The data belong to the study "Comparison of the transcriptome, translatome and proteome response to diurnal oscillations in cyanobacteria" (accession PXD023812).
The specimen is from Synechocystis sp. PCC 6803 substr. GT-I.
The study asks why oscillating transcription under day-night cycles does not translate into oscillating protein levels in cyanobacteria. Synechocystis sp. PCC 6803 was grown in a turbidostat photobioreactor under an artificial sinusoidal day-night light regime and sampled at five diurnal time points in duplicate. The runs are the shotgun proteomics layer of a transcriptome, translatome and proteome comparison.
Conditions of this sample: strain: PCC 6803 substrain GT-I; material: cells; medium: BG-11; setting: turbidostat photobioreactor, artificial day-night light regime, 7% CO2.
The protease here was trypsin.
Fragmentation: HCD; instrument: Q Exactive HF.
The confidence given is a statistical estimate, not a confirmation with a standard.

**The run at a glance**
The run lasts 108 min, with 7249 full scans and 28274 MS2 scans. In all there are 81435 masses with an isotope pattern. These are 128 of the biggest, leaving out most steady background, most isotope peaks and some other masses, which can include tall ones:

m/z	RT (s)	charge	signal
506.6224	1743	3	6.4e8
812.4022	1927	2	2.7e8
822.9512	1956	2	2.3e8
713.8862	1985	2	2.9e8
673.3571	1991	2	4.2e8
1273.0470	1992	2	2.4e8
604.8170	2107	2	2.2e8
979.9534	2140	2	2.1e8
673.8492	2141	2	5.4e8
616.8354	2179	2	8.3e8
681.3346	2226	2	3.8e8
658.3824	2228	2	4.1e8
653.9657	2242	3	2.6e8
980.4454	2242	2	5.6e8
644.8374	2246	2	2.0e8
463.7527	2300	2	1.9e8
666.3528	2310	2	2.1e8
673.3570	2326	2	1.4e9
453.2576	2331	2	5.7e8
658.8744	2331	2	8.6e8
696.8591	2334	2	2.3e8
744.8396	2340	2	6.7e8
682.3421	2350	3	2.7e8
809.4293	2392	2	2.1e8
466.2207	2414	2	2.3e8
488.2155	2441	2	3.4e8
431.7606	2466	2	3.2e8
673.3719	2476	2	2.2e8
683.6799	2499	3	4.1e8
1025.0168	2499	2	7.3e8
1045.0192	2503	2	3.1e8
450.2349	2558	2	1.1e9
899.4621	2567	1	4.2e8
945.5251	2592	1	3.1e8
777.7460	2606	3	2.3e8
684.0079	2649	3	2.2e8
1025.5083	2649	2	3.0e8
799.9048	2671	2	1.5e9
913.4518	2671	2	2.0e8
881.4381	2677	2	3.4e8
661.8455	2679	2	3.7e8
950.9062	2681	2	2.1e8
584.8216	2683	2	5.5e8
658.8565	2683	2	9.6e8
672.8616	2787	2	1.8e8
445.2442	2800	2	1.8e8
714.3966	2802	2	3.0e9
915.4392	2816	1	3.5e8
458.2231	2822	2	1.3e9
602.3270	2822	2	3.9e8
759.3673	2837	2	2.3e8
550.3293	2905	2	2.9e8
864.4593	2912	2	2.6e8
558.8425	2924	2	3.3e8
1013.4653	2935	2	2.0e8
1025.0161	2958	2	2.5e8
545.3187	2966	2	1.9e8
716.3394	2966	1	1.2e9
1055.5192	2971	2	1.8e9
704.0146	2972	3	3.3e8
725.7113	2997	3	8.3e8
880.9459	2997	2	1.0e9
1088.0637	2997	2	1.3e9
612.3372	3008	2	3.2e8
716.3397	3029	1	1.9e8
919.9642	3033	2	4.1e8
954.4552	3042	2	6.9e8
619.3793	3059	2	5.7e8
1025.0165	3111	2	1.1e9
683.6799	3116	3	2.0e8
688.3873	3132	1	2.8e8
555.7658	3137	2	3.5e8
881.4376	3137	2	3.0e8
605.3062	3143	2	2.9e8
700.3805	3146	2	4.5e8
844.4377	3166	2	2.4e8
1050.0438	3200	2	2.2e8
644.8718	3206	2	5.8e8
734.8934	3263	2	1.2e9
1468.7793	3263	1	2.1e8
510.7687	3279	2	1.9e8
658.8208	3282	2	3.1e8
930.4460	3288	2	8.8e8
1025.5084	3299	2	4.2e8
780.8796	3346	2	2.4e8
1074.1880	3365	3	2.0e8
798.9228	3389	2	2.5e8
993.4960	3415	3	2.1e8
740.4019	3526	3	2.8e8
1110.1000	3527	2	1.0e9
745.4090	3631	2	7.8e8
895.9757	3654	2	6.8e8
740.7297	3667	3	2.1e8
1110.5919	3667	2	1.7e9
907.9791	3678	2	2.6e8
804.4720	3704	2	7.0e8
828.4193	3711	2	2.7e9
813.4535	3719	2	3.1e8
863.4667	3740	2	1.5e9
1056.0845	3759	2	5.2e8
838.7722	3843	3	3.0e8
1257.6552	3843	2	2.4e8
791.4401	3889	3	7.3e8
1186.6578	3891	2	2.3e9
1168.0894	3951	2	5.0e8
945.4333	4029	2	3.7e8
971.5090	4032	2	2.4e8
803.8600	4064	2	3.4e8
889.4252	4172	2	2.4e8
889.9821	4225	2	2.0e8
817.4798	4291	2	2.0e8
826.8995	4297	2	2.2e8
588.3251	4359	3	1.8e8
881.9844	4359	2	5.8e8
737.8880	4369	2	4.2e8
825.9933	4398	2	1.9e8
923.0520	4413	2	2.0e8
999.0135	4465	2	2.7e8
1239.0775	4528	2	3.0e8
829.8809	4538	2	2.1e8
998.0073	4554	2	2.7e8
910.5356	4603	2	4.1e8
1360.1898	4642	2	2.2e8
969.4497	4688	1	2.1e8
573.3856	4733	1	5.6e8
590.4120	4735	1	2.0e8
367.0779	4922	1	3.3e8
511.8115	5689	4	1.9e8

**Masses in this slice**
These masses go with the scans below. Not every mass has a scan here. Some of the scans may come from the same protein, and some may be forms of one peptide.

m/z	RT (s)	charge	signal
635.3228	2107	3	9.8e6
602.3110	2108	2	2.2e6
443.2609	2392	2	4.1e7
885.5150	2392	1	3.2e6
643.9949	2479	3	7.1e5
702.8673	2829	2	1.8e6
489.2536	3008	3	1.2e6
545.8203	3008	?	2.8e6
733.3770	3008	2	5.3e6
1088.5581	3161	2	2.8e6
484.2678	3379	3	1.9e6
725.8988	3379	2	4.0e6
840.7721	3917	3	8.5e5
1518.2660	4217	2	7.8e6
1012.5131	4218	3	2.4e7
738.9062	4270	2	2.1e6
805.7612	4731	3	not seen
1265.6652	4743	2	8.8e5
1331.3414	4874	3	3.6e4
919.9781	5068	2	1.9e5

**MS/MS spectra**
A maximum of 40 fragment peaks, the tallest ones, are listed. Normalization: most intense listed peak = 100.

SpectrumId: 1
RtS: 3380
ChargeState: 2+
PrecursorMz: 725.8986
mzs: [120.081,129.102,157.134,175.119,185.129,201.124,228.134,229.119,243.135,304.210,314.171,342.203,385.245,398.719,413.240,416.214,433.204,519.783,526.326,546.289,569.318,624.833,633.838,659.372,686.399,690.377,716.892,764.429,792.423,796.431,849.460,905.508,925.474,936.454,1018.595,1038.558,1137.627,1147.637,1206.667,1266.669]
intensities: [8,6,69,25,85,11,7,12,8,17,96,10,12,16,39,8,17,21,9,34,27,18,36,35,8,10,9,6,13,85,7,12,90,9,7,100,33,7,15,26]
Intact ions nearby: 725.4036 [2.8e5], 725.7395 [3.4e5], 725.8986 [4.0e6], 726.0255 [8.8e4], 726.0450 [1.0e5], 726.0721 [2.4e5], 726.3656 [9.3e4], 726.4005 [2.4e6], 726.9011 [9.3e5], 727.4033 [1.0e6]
Top hit: ALEVLEHLLEER
Probability: 99%
Fragment ions: 175.119 y(1) +R, 433.204 y(3) +EE, 546.289 y(4) +L, 659.372 y(5) +L, 796.431 y(6) +H, 398.719 y(6)^2, 925.474 y(7) +E, 1038.558 y(8) +L, 519.783 y(8)^2, 1137.627 y(9) +V, 569.318 y(9)^2, 1266.669 y(10) +E, 633.838 y(10)^2, 690.377 y(11)^2 +L, 185.129 b(2) +AL, 314.171 b(3) +E, 413.240 b(4) +V, 526.326 b(5) +L, 792.423 b(7) +EH, 905.508 b(8) +L, 1018.595 b(9) +L, 1147.637 b(10) +E, 624.833 y(10)-H2O^2, 157.134 a(2), 385.245 a(4), 764.429 a(7), 716.892 parent-H2O^2, 201.124 int EV-CO, 229.119 int EV, 243.135 int LE, 342.203 int LEV

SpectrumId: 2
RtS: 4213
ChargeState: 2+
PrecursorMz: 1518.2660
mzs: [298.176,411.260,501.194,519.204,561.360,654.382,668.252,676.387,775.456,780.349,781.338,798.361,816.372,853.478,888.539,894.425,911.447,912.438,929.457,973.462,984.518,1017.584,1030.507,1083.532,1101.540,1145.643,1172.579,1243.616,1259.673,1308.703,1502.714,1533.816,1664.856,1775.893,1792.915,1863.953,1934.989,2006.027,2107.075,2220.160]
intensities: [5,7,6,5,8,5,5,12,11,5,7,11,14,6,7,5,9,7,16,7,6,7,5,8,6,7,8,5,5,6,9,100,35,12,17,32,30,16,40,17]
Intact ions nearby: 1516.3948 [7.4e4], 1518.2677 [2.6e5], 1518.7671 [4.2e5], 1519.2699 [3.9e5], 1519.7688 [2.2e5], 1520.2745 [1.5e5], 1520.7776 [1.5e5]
Top hit: DSTTNPSLITAAAQMPQYQEIVDSTLLK
Probability: 99%
Fragment ions: 561.360 y(5), 676.387 y(6) +D, 775.456 y(7) +V, 888.539 y(8) +I, 1017.584 y(9) +E, 1145.643 y(10) +Q, 1308.703 y(11) +Y, 1533.816 y(13) +PQ, 1664.856 y(14) +M, 1792.915 y(15) +Q, 1863.953 y(16) +A, 1934.989 y(17) +A, 2006.027 y(18) +A, 2107.075 y(19) +T, 2220.160 y(20) +I, 519.204 b(5), 816.372 b(8) +PSL, 929.457 b(9) +I, 1030.507 b(10) +T, 1101.540 b(11) +A, 1172.579 b(12) +A, 1243.616 b(13) +A, 1502.714 b(15) +QM, 1775.893 y(15)-NH3, 501.194 b(5)-H2O, 798.361 b(8)-H2O, 911.447 b(9)-H2O, 912.438 b(9)-NH3, 1083.532 b(11)-H2O, 298.176 int PSL, 411.260 int PSLI

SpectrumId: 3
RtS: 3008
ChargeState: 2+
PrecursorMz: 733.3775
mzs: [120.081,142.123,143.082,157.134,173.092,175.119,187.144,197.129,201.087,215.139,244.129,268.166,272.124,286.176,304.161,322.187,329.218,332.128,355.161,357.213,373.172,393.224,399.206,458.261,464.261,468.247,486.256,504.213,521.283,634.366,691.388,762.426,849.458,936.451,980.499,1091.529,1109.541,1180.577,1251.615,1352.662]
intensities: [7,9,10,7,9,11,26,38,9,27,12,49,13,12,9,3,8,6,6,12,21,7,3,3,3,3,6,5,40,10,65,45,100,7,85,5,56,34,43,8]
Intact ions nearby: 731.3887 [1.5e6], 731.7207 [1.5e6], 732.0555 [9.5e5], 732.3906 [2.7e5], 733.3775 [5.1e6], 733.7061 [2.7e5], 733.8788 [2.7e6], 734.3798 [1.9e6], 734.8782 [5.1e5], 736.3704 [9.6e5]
Top hit: ITAAEMSAGLGAAFR
Probability: 99%
Fragment ions: 175.119 y(1) +R, 322.187 y(2) +F, 393.224 y(3) +A, 464.261 y(4) +A, 521.283 y(5) +G, 634.366 y(6) +L, 691.388 y(7) +G, 762.426 y(8) +A, 849.458 y(9) +S, 980.499 y(10) +M, 1109.541 y(11) +E, 1180.577 y(12) +A, 1251.615 y(13) +A, 1352.662 y(14) +T, 215.139 b(2) +IT, 286.176 b(3) +A, 357.213 b(4) +A, 486.256 b(5) +E, 1091.529 y(11)-H2O, 197.129 b(2)-H2O, 268.166 b(3)-H2O, 468.247 b(5)-H2O, 187.144 a(2), 329.218 a(4), 458.261 a(5), 143.082 int AA, 173.092 int TA, 201.087 int AE, 244.129 int TAA, 272.124 int AAE, 332.128 int AEM, 373.172 int TAAE, 120.081 immonium F

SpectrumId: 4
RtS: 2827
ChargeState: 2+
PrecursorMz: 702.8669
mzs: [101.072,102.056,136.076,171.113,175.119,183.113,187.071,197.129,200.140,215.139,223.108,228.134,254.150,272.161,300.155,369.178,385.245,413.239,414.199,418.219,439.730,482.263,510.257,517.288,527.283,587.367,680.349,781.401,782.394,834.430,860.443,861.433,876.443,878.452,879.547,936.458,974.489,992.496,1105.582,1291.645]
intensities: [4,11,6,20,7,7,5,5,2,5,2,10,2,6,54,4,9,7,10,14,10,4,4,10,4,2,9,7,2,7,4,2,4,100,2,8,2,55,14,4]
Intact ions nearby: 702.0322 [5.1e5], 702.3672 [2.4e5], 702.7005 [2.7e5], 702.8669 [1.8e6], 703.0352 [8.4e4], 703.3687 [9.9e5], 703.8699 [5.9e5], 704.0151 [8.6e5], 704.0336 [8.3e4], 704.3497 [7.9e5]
Top hit: LGEINPTYVGWR
Probability: 99%
Fragment ions: 175.119 y(1) +R, 418.219 y(3) +GW, 517.288 y(4) +V, 680.349 y(5) +Y, 781.401 y(6) +T, 878.452 y(7) +P, 439.730 y(7)^2, 992.496 y(8) +N, 1105.582 y(9) +I, 1291.645 y(11) +GE, 171.113 b(2) +LG, 300.155 b(3) +E, 413.239 b(4) +I, 527.283 b(5) +N, 860.443 y(7)-H2O, 861.433 y(7)-NH3, 974.489 y(8)-H2O, 510.257 b(5)-NH3, 272.161 a(3), 385.245 a(4), 187.071 int GE, 200.140 int IN-CO, 228.134 int IN, 414.199 int GEIN, 102.056 immonium E, 136.076 immonium Y

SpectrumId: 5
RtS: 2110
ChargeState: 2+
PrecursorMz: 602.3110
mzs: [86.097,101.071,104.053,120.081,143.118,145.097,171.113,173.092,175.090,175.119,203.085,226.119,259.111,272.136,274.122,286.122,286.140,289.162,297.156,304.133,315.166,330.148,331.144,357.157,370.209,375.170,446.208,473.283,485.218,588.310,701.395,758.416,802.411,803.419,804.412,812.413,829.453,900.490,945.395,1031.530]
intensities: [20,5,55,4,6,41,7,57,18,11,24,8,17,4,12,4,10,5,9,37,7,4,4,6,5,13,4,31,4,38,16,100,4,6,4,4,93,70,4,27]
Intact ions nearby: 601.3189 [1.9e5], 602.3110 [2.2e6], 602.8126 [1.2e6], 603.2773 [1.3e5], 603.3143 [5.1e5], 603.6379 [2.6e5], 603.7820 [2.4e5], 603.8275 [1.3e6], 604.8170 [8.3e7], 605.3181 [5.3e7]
Top hit: TAMAAGIDAINR
Probability: 99%
Fragment ions: 175.119 y(1) +R, 289.162 y(2) +N, 473.283 y(4) +AI, 588.310 y(5) +D, 701.395 y(6) +I, 758.416 y(7) +G, 829.453 y(8) +A, 900.490 y(9) +A, 1031.530 y(10) +M, 173.092 b(2) +TA, 304.133 b(3) +M, 375.170 b(4) +A, 446.208 b(5) +A, 272.136 y(2)-NH3, 286.122 b(3)-H2O, 357.157 b(4)-H2O, 485.218 b(6)-H2O, 145.097 a(2), 143.118 int GI-CO, 171.113 int GI, 175.090 int AM-CO, 203.085 int AM, 274.122 int AMA, 286.140 int GID, 331.144 int MAAG, 86.097 immonium L/I, 104.053 immonium M

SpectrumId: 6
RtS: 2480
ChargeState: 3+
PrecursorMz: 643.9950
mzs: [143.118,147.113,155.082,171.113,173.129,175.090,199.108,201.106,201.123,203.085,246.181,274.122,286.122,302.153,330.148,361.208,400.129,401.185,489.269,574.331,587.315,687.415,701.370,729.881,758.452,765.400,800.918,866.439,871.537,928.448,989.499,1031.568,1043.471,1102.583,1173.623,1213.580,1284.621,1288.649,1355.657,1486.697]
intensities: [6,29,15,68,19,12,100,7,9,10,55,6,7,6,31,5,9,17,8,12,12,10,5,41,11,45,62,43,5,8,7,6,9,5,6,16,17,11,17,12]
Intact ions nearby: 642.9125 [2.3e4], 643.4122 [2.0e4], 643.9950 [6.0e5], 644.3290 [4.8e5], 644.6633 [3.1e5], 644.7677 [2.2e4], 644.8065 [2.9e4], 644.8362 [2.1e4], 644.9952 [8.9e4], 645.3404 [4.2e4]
Top hit: (+26)-TAMAAGIDAINRTEGADVK
Probability: 80%
Fragment ions: 147.113 y(1) +K, 246.181 y(2) +V, 361.208 y(3) +D, 489.269 y(5) +GA, 989.499 y(9), 1102.583 y(10) +I, 1173.623 y(11) +A, 587.315 y(11)^2, 1288.649 y(12) +D, 701.370 y(13)^2 +I, 729.881 y(14)^2 +G, 765.400 y(15)^2 +A, 800.918 y(16)^2 +A, 866.439 y(17)^2 +M, 199.108 b(2) +(+26)-TA, 330.148 b(3) +M, 401.185 b(4) +A, 171.113 a(2), 302.153 a(3), 175.090 int AM-CO, 203.085 int AM, 274.122 int AMA

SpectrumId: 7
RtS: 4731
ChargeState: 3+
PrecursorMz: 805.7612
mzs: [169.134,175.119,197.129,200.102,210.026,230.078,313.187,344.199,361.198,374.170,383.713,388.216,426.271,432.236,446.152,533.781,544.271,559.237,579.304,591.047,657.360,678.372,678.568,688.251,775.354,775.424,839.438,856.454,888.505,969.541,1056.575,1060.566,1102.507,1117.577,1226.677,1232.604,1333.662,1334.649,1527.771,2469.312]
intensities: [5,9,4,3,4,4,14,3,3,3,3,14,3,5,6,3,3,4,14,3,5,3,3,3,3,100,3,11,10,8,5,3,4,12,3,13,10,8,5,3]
Top hit: IAQLGPFELLTDGGDIPVFAWR
Probability: 99%
Fragment ions: 175.119 y(1) +R, 361.198 y(2) +W, 432.236 y(3) +A, 579.304 y(4) +F, 678.372 y(5) +V, 775.424 y(6) +P, 388.216 y(6)^2, 888.505 y(7) +I, 1060.566 y(9) +GD, 1117.577 y(10) +G, 1232.604 y(11) +D, 1333.662 y(12) +T, 313.187 b(3) +IAQ, 426.271 b(4) +L, 856.454 b(8), 969.541 b(9) +L, 1527.771 b(15), 169.134 int PV-CO, 197.129 int PV, 200.102 int AQ, 230.078 int DGG, 344.199 int PVF, 374.170 int PFE

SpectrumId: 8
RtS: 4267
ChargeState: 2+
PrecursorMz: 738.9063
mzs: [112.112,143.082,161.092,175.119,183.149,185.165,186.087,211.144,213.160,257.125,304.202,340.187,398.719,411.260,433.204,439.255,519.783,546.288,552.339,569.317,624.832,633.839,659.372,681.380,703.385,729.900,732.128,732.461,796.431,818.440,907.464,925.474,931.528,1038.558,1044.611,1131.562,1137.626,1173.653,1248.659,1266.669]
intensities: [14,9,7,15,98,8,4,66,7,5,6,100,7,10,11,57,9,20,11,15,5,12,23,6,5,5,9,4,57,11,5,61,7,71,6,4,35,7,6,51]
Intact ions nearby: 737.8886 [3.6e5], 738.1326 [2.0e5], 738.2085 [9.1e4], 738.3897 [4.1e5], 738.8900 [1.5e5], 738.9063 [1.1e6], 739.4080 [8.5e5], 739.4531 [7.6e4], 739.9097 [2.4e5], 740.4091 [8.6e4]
Against scan 1, the neutral mass is about 26.02 Da heavier. The peaks in common include scan 1's y(6)^2, y(7), y(8), y(8)^2, y(9), y(9)^2, y(10) and y(10)^2. Moved by the same mass: scan 1's b(2) to 211.144, b(3) to 340.187, b(4) to 439.255, b(5) to 552.339, b(7) to 818.440.
Top hit: (+26)-ALEVLEHLLEER
Probability: 65%
Fragment ions: 175.119 y(1) +R, 433.204 y(3) +EE, 546.288 y(4) +L, 659.372 y(5) +L, 796.431 y(6) +H, 398.719 y(6)^2, 925.474 y(7) +E, 1038.558 y(8) +L, 519.783 y(8)^2, 1137.626 y(9) +V, 569.317 y(9)^2, 1266.669 y(10) +E, 633.839 y(10)^2, 211.144 b(2) +(+26)-AL, 340.187 b(3) +E, 439.255 b(4) +V, 552.339 b(5) +L, 681.380 b(6) +E, 818.440 b(7) +H, 931.528 b(8) +L, 1044.611 b(9) +L, 1173.653 b(10) +E, 907.464 y(7)-H2O, 1248.659 y(10)-H2O, 624.832 y(10)-H2O^2, 183.149 a(2), 411.260 a(4), 729.900 parent-H2O^2, 185.165 int VL-CO, 213.160 int VL

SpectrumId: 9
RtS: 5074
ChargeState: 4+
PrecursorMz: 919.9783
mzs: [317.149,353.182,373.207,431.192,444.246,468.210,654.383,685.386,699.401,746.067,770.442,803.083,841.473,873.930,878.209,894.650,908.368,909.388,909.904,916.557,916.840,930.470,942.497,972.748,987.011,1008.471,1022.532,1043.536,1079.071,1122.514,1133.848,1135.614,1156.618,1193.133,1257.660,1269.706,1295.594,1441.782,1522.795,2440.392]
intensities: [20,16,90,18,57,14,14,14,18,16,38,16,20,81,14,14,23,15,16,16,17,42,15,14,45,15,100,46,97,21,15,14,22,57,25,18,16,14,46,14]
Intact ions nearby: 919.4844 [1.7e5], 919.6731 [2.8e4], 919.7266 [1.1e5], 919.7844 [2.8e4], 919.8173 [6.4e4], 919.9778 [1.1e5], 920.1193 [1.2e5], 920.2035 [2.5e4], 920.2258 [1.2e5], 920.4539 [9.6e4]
Top hit: ITPEGAEFYNPAFDVTPASLITAIITEQGAIAPEK selected as M+2
Probability: 90%
Fragment ions: 373.207 y(3) +PEK, 444.246 y(4) +A, 685.386 y(7) +GAI, 942.497 y(9) +EQ, 1043.536 y(10) +T, 1156.618 y(11) +I, 1269.706 y(12) +I, 1441.782 y(14) +TA, 1193.133 y(23)^2, 1008.471 b(9), 1122.514 b(10) +N, 431.192 int PAFD

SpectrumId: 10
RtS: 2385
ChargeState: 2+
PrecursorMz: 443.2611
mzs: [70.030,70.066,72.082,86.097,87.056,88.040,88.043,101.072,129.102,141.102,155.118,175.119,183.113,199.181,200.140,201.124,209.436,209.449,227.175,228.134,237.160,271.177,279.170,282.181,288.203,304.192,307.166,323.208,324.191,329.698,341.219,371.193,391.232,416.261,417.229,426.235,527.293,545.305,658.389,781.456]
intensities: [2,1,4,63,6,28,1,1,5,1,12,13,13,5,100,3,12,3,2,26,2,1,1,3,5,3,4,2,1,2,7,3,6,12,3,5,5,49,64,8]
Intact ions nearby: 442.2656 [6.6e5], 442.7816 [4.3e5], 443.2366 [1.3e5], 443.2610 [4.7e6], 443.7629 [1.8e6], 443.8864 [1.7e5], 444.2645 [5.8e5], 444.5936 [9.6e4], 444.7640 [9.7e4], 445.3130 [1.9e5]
Top hit: NLLEQLR
Probability: 99%
Fragment ions: 175.119 y(1) +R, 288.203 y(2) +L, 416.261 y(3) +Q, 545.305 y(4) +E, 658.389 y(5) +L, 329.698 y(5)^2, 228.134 b(2) +NL, 341.219 b(3) +L, 271.177 y(2)-NH3, 527.293 y(4)-H2O, 323.208 b(3)-H2O, 324.191 b(3)-NH3, 87.056 a(1), 200.140 a(2), 199.181 int LL-CO, 227.175 int LL, 371.193 int LEQ, 86.097 immonium L/I, 101.072 immonium Q

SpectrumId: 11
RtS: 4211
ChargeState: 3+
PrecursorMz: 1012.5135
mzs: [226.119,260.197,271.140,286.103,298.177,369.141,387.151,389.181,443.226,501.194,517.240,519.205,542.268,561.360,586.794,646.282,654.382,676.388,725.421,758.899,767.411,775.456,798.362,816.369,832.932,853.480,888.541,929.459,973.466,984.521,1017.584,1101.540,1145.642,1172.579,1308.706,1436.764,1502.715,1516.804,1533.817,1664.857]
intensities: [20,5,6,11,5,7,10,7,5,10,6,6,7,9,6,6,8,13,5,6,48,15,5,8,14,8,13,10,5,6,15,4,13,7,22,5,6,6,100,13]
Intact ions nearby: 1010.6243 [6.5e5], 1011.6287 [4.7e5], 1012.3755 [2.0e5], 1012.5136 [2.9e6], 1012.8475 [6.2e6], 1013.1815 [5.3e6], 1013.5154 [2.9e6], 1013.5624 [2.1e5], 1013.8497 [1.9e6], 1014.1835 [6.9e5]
The same neutral mass as scan 2, in a different charge state and at about the same time. The peaks in common include that scan's y(6), y(7), y(8), y(9), y(10), y(11), y(13) and y(14).
Top hit: DSTTNPSLITAAAQMPQYQEIVDSTLLK
Probability: 99%
Fragment ions: 260.197 y(2) +LK, 561.360 y(5) +STL, 676.388 y(6) +D, 775.456 y(7) +V, 888.541 y(8) +I, 1017.584 y(9) +E, 1145.642 y(10) +Q, 1308.706 y(11) +Y, 1436.764 y(12) +Q, 1533.817 y(13) +P, 767.411 y(13)^2, 1664.857 y(14) +M, 832.932 y(14)^2, 519.205 b(5), 816.369 b(8) +PSL, 929.459 b(9) +I, 1101.540 b(11) +TA, 1172.579 b(12) +A, 1502.715 b(15) +AQM, 758.899 y(13)-NH3^2, 286.103 b(3)-H2O, 387.151 b(4)-H2O, 501.194 b(5)-H2O, 798.362 b(8)-H2O, 226.119 int PQ, 271.140 int AAQ, 298.177 int PSL, 389.181 int PQY, 517.240 int PQYQ, 646.282 int PQYQE

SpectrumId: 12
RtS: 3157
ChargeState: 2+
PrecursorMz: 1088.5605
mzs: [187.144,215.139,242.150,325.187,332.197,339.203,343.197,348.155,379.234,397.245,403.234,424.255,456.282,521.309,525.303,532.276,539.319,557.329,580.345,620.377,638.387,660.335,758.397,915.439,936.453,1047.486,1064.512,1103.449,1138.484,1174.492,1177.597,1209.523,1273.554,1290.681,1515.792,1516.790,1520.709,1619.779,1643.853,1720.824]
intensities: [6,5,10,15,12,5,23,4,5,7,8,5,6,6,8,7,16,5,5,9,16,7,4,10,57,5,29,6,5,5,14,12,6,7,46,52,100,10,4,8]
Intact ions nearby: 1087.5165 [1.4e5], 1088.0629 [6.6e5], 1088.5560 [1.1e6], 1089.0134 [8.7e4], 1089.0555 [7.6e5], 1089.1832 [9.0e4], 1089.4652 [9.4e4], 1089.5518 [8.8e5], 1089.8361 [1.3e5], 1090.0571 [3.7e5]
Top hit: TIQLTVPTIAC(cam)EAC(cam)AEAVTK
Probability: 90%
Fragment ions: 1138.484 y(10), 1209.523 y(11) +A, 1520.709 y(14) +PTI, 1619.779 y(15) +V, 1720.824 y(16) +T, 215.139 b(2) +TI, 343.197 b(3) +Q, 456.282 b(4) +L, 557.329 b(5) +T, 325.187 b(3)-H2O, 539.319 b(5)-H2O, 638.387 b(6)-H2O, 187.144 a(2)

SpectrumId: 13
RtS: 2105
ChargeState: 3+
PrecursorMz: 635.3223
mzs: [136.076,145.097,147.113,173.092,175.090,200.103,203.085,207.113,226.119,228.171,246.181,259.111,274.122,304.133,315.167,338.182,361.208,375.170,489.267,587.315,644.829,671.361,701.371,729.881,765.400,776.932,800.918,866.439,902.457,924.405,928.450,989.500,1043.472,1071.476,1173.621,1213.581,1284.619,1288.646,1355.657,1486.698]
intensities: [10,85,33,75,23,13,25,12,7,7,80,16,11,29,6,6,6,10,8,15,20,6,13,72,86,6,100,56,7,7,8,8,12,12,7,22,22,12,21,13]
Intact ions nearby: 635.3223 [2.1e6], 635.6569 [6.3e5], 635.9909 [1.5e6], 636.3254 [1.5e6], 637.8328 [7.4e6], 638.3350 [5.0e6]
Against scan 5, this peptide measures about 700.34 Da heavier. Shared peaks include that scan's b(2), b(3) and b(4). Shifted by that mass: scan 5's y(2) to 989.500 (y(9) here), y(4) to 1173.621 (y(11) here), y(5) to 1288.646 (y(12) here).
Top hit: TAMAAGIDAINRTEGADVK
Probability: 99%
Fragment ions: 147.113 y(1) +K, 246.181 y(2) +V, 361.208 y(3) +D, 489.267 y(5) +GA, 989.500 y(9), 1173.621 y(11) +AI, 587.315 y(11)^2, 1288.646 y(12) +D, 644.829 y(12)^2, 701.371 y(13)^2 +I, 729.881 y(14)^2 +G, 765.400 y(15)^2 +A, 800.918 y(16)^2 +A, 866.439 y(17)^2 +M, 173.092 b(2) +TA, 304.133 b(3) +M, 375.170 b(4) +A, 228.171 y(2)-H2O, 145.097 a(2), 175.090 int AM-CO, 200.103 int AAG, 203.085 int AM, 274.122 int AMA

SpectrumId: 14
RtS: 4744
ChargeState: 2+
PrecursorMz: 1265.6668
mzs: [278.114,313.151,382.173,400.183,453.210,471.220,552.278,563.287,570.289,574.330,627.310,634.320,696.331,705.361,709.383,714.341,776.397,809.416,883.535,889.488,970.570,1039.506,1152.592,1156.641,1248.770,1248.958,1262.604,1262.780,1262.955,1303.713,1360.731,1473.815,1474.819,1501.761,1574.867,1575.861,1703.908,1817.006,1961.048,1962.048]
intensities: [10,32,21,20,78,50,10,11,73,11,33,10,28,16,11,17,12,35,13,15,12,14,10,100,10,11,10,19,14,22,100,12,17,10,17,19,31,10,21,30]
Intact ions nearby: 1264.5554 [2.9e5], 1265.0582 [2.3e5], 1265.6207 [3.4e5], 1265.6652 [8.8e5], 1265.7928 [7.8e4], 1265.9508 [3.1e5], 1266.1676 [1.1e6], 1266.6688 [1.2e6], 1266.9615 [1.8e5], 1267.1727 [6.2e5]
Top hit: (+26)-SAQSAVGSIETIGFPGILAAADAMVK
Probability: 90%
Fragment ions: 563.287 y(5), 634.320 y(6) +A, 705.361 y(7) +A, 776.397 y(8) +A, 889.488 y(9) +L, 1156.641 y(12) +PGI, 1303.713 y(13) +F, 1360.731 y(14) +G, 1473.815 y(15) +I, 1574.867 y(16) +T, 1703.908 y(17) +E, 1961.048 y(20) +GSI, 313.151 b(3) +(+26)-SAQ, 400.183 b(4) +S, 471.220 b(5) +A, 570.289 b(6) +V, 627.310 b(7) +G, 714.341 b(8) +S, 382.173 b(4)-H2O, 453.210 b(5)-H2O, 552.278 b(6)-H2O, 696.331 b(8)-H2O, 809.416 b(9)-H2O, 1039.506 b(11)-H2O, 1152.592 b(12)-H2O, 1474.819 y(15) iso1, 1575.861 y(16) iso1, 1962.048 y(20) iso1

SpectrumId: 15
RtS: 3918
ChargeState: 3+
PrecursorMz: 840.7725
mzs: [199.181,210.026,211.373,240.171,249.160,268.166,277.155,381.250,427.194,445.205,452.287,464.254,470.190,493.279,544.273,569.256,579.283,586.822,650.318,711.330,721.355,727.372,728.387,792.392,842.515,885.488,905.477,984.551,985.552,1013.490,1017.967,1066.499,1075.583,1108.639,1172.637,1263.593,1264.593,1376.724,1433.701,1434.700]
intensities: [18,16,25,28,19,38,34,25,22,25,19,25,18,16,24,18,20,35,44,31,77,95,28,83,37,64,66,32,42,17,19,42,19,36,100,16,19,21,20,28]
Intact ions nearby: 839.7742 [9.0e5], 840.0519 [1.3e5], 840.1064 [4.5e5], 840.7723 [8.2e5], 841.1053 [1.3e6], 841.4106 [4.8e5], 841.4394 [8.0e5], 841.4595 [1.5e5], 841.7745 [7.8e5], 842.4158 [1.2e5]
Top hit: SAQSAVGSIETIGFPGILAAADAM(ox)VK
Probability: 90%
Fragment ions: 464.254 y(4), 579.283 y(5) +D, 650.318 y(6) +A, 721.355 y(7) +A, 792.392 y(8) +A, 905.477 y(9) +L, 1075.583 y(11) +GI, 1172.637 y(12) +P, 586.822 y(12)^2, 1376.724 y(14) +GF, 445.205 b(5), 544.273 b(6) +V, 1108.639 y(12)-CH4SO, 427.194 b(5)-H2O, 1013.490 b(11)-H2O, 268.166 int PGI, 381.250 int PGIL, 452.287 int PGILA

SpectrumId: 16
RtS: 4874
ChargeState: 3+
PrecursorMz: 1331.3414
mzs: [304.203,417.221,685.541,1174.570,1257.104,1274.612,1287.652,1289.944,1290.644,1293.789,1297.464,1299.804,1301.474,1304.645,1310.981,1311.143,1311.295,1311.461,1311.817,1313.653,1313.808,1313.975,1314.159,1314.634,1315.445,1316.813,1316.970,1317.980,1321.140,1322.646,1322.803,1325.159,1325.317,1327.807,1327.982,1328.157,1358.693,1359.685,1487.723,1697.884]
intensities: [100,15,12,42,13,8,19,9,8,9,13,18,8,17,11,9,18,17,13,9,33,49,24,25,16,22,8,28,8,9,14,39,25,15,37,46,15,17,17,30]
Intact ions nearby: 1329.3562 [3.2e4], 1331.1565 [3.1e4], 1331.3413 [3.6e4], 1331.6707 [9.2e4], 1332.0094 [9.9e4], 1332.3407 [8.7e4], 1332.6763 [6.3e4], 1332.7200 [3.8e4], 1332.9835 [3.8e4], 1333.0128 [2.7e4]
Top hit: LIDENTIGVIGILGSTFDGSYEPIEALN(deam)DALETLNQR
Probability: 50%
Fragment ions: 417.221 y(3) +NQR, 1174.570 y(10), 1287.652 y(11) +L, 1358.693 y(12) +A, 1487.723 y(13) +E, 1697.884 y(15) +PI, 1321.140 y(24)^2, 1325.317 parent-H2O^3, 1359.685 y(12) iso1

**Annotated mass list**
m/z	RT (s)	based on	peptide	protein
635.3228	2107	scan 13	TAMAAGIDAINRTEGADVK	ccmK4
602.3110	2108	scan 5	TAMAAGIDAINR	ccmK4
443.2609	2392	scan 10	NLLEQLR	tal
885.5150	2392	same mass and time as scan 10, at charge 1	NLLEQLR	tal
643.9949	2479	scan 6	(+26)-TAMAAGIDAINRTEGADVK (uncertain)	ccmK4, if the peptide is right
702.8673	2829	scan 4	LGEINPTYVGWR	cefD
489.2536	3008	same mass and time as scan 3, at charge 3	ITAAEMSAGLGAAFR	tal
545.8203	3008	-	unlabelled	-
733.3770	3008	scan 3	ITAAEMSAGLGAAFR	tal
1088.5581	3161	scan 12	TIQLTVPTIAC(cam)EAC(cam)AEAVTK	Ssr2857 protein (P73213)
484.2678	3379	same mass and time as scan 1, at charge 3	ALEVLEHLLEER	tal
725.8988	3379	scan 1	ALEVLEHLLEER	tal
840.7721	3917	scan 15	SAQSAVGSIETIGFPGILAAADAM(ox)VK	ccmK4
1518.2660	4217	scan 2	DSTTNPSLITAAAQMPQYQEIVDSTLLK	tal
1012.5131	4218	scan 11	DSTTNPSLITAAAQMPQYQEIVDSTLLK	tal
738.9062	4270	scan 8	(+26)-ALEVLEHLLEER (uncertain)	tal, if the peptide is right
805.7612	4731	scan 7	IAQLGPFELLTDGGDIPVFAWR	gad
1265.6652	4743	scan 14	(+26)-SAQSAVGSIETIGFPGILAAADAMVK	ccmK4
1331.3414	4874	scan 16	LIDENTIGVIGILGSTFDGSYEPIEALN(deam)DALETLNQR (only a guess)	gad, if the peptide is right
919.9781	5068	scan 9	ITPEGAEFYNPAFDVTPASLITAIITEQGAIAPEK selected as M+2	mtnA

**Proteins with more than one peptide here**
- Scans 1, 2, 3, 10 and 11: 4 peptides of Transaldolase (tal, P72797). These scans cover residues 4-10, 32-59, 309-320 and 372-386 of its 391 residues. Scan 8 may belong here too.
- Scans 5, 13, 14 and 15: 3 peptides of Carboxysome shell protein CcmK4 (ccmK4, P73407). These scans cover residues 2-27 and 57-75 of its 112 residues. Scan 6 may belong here too.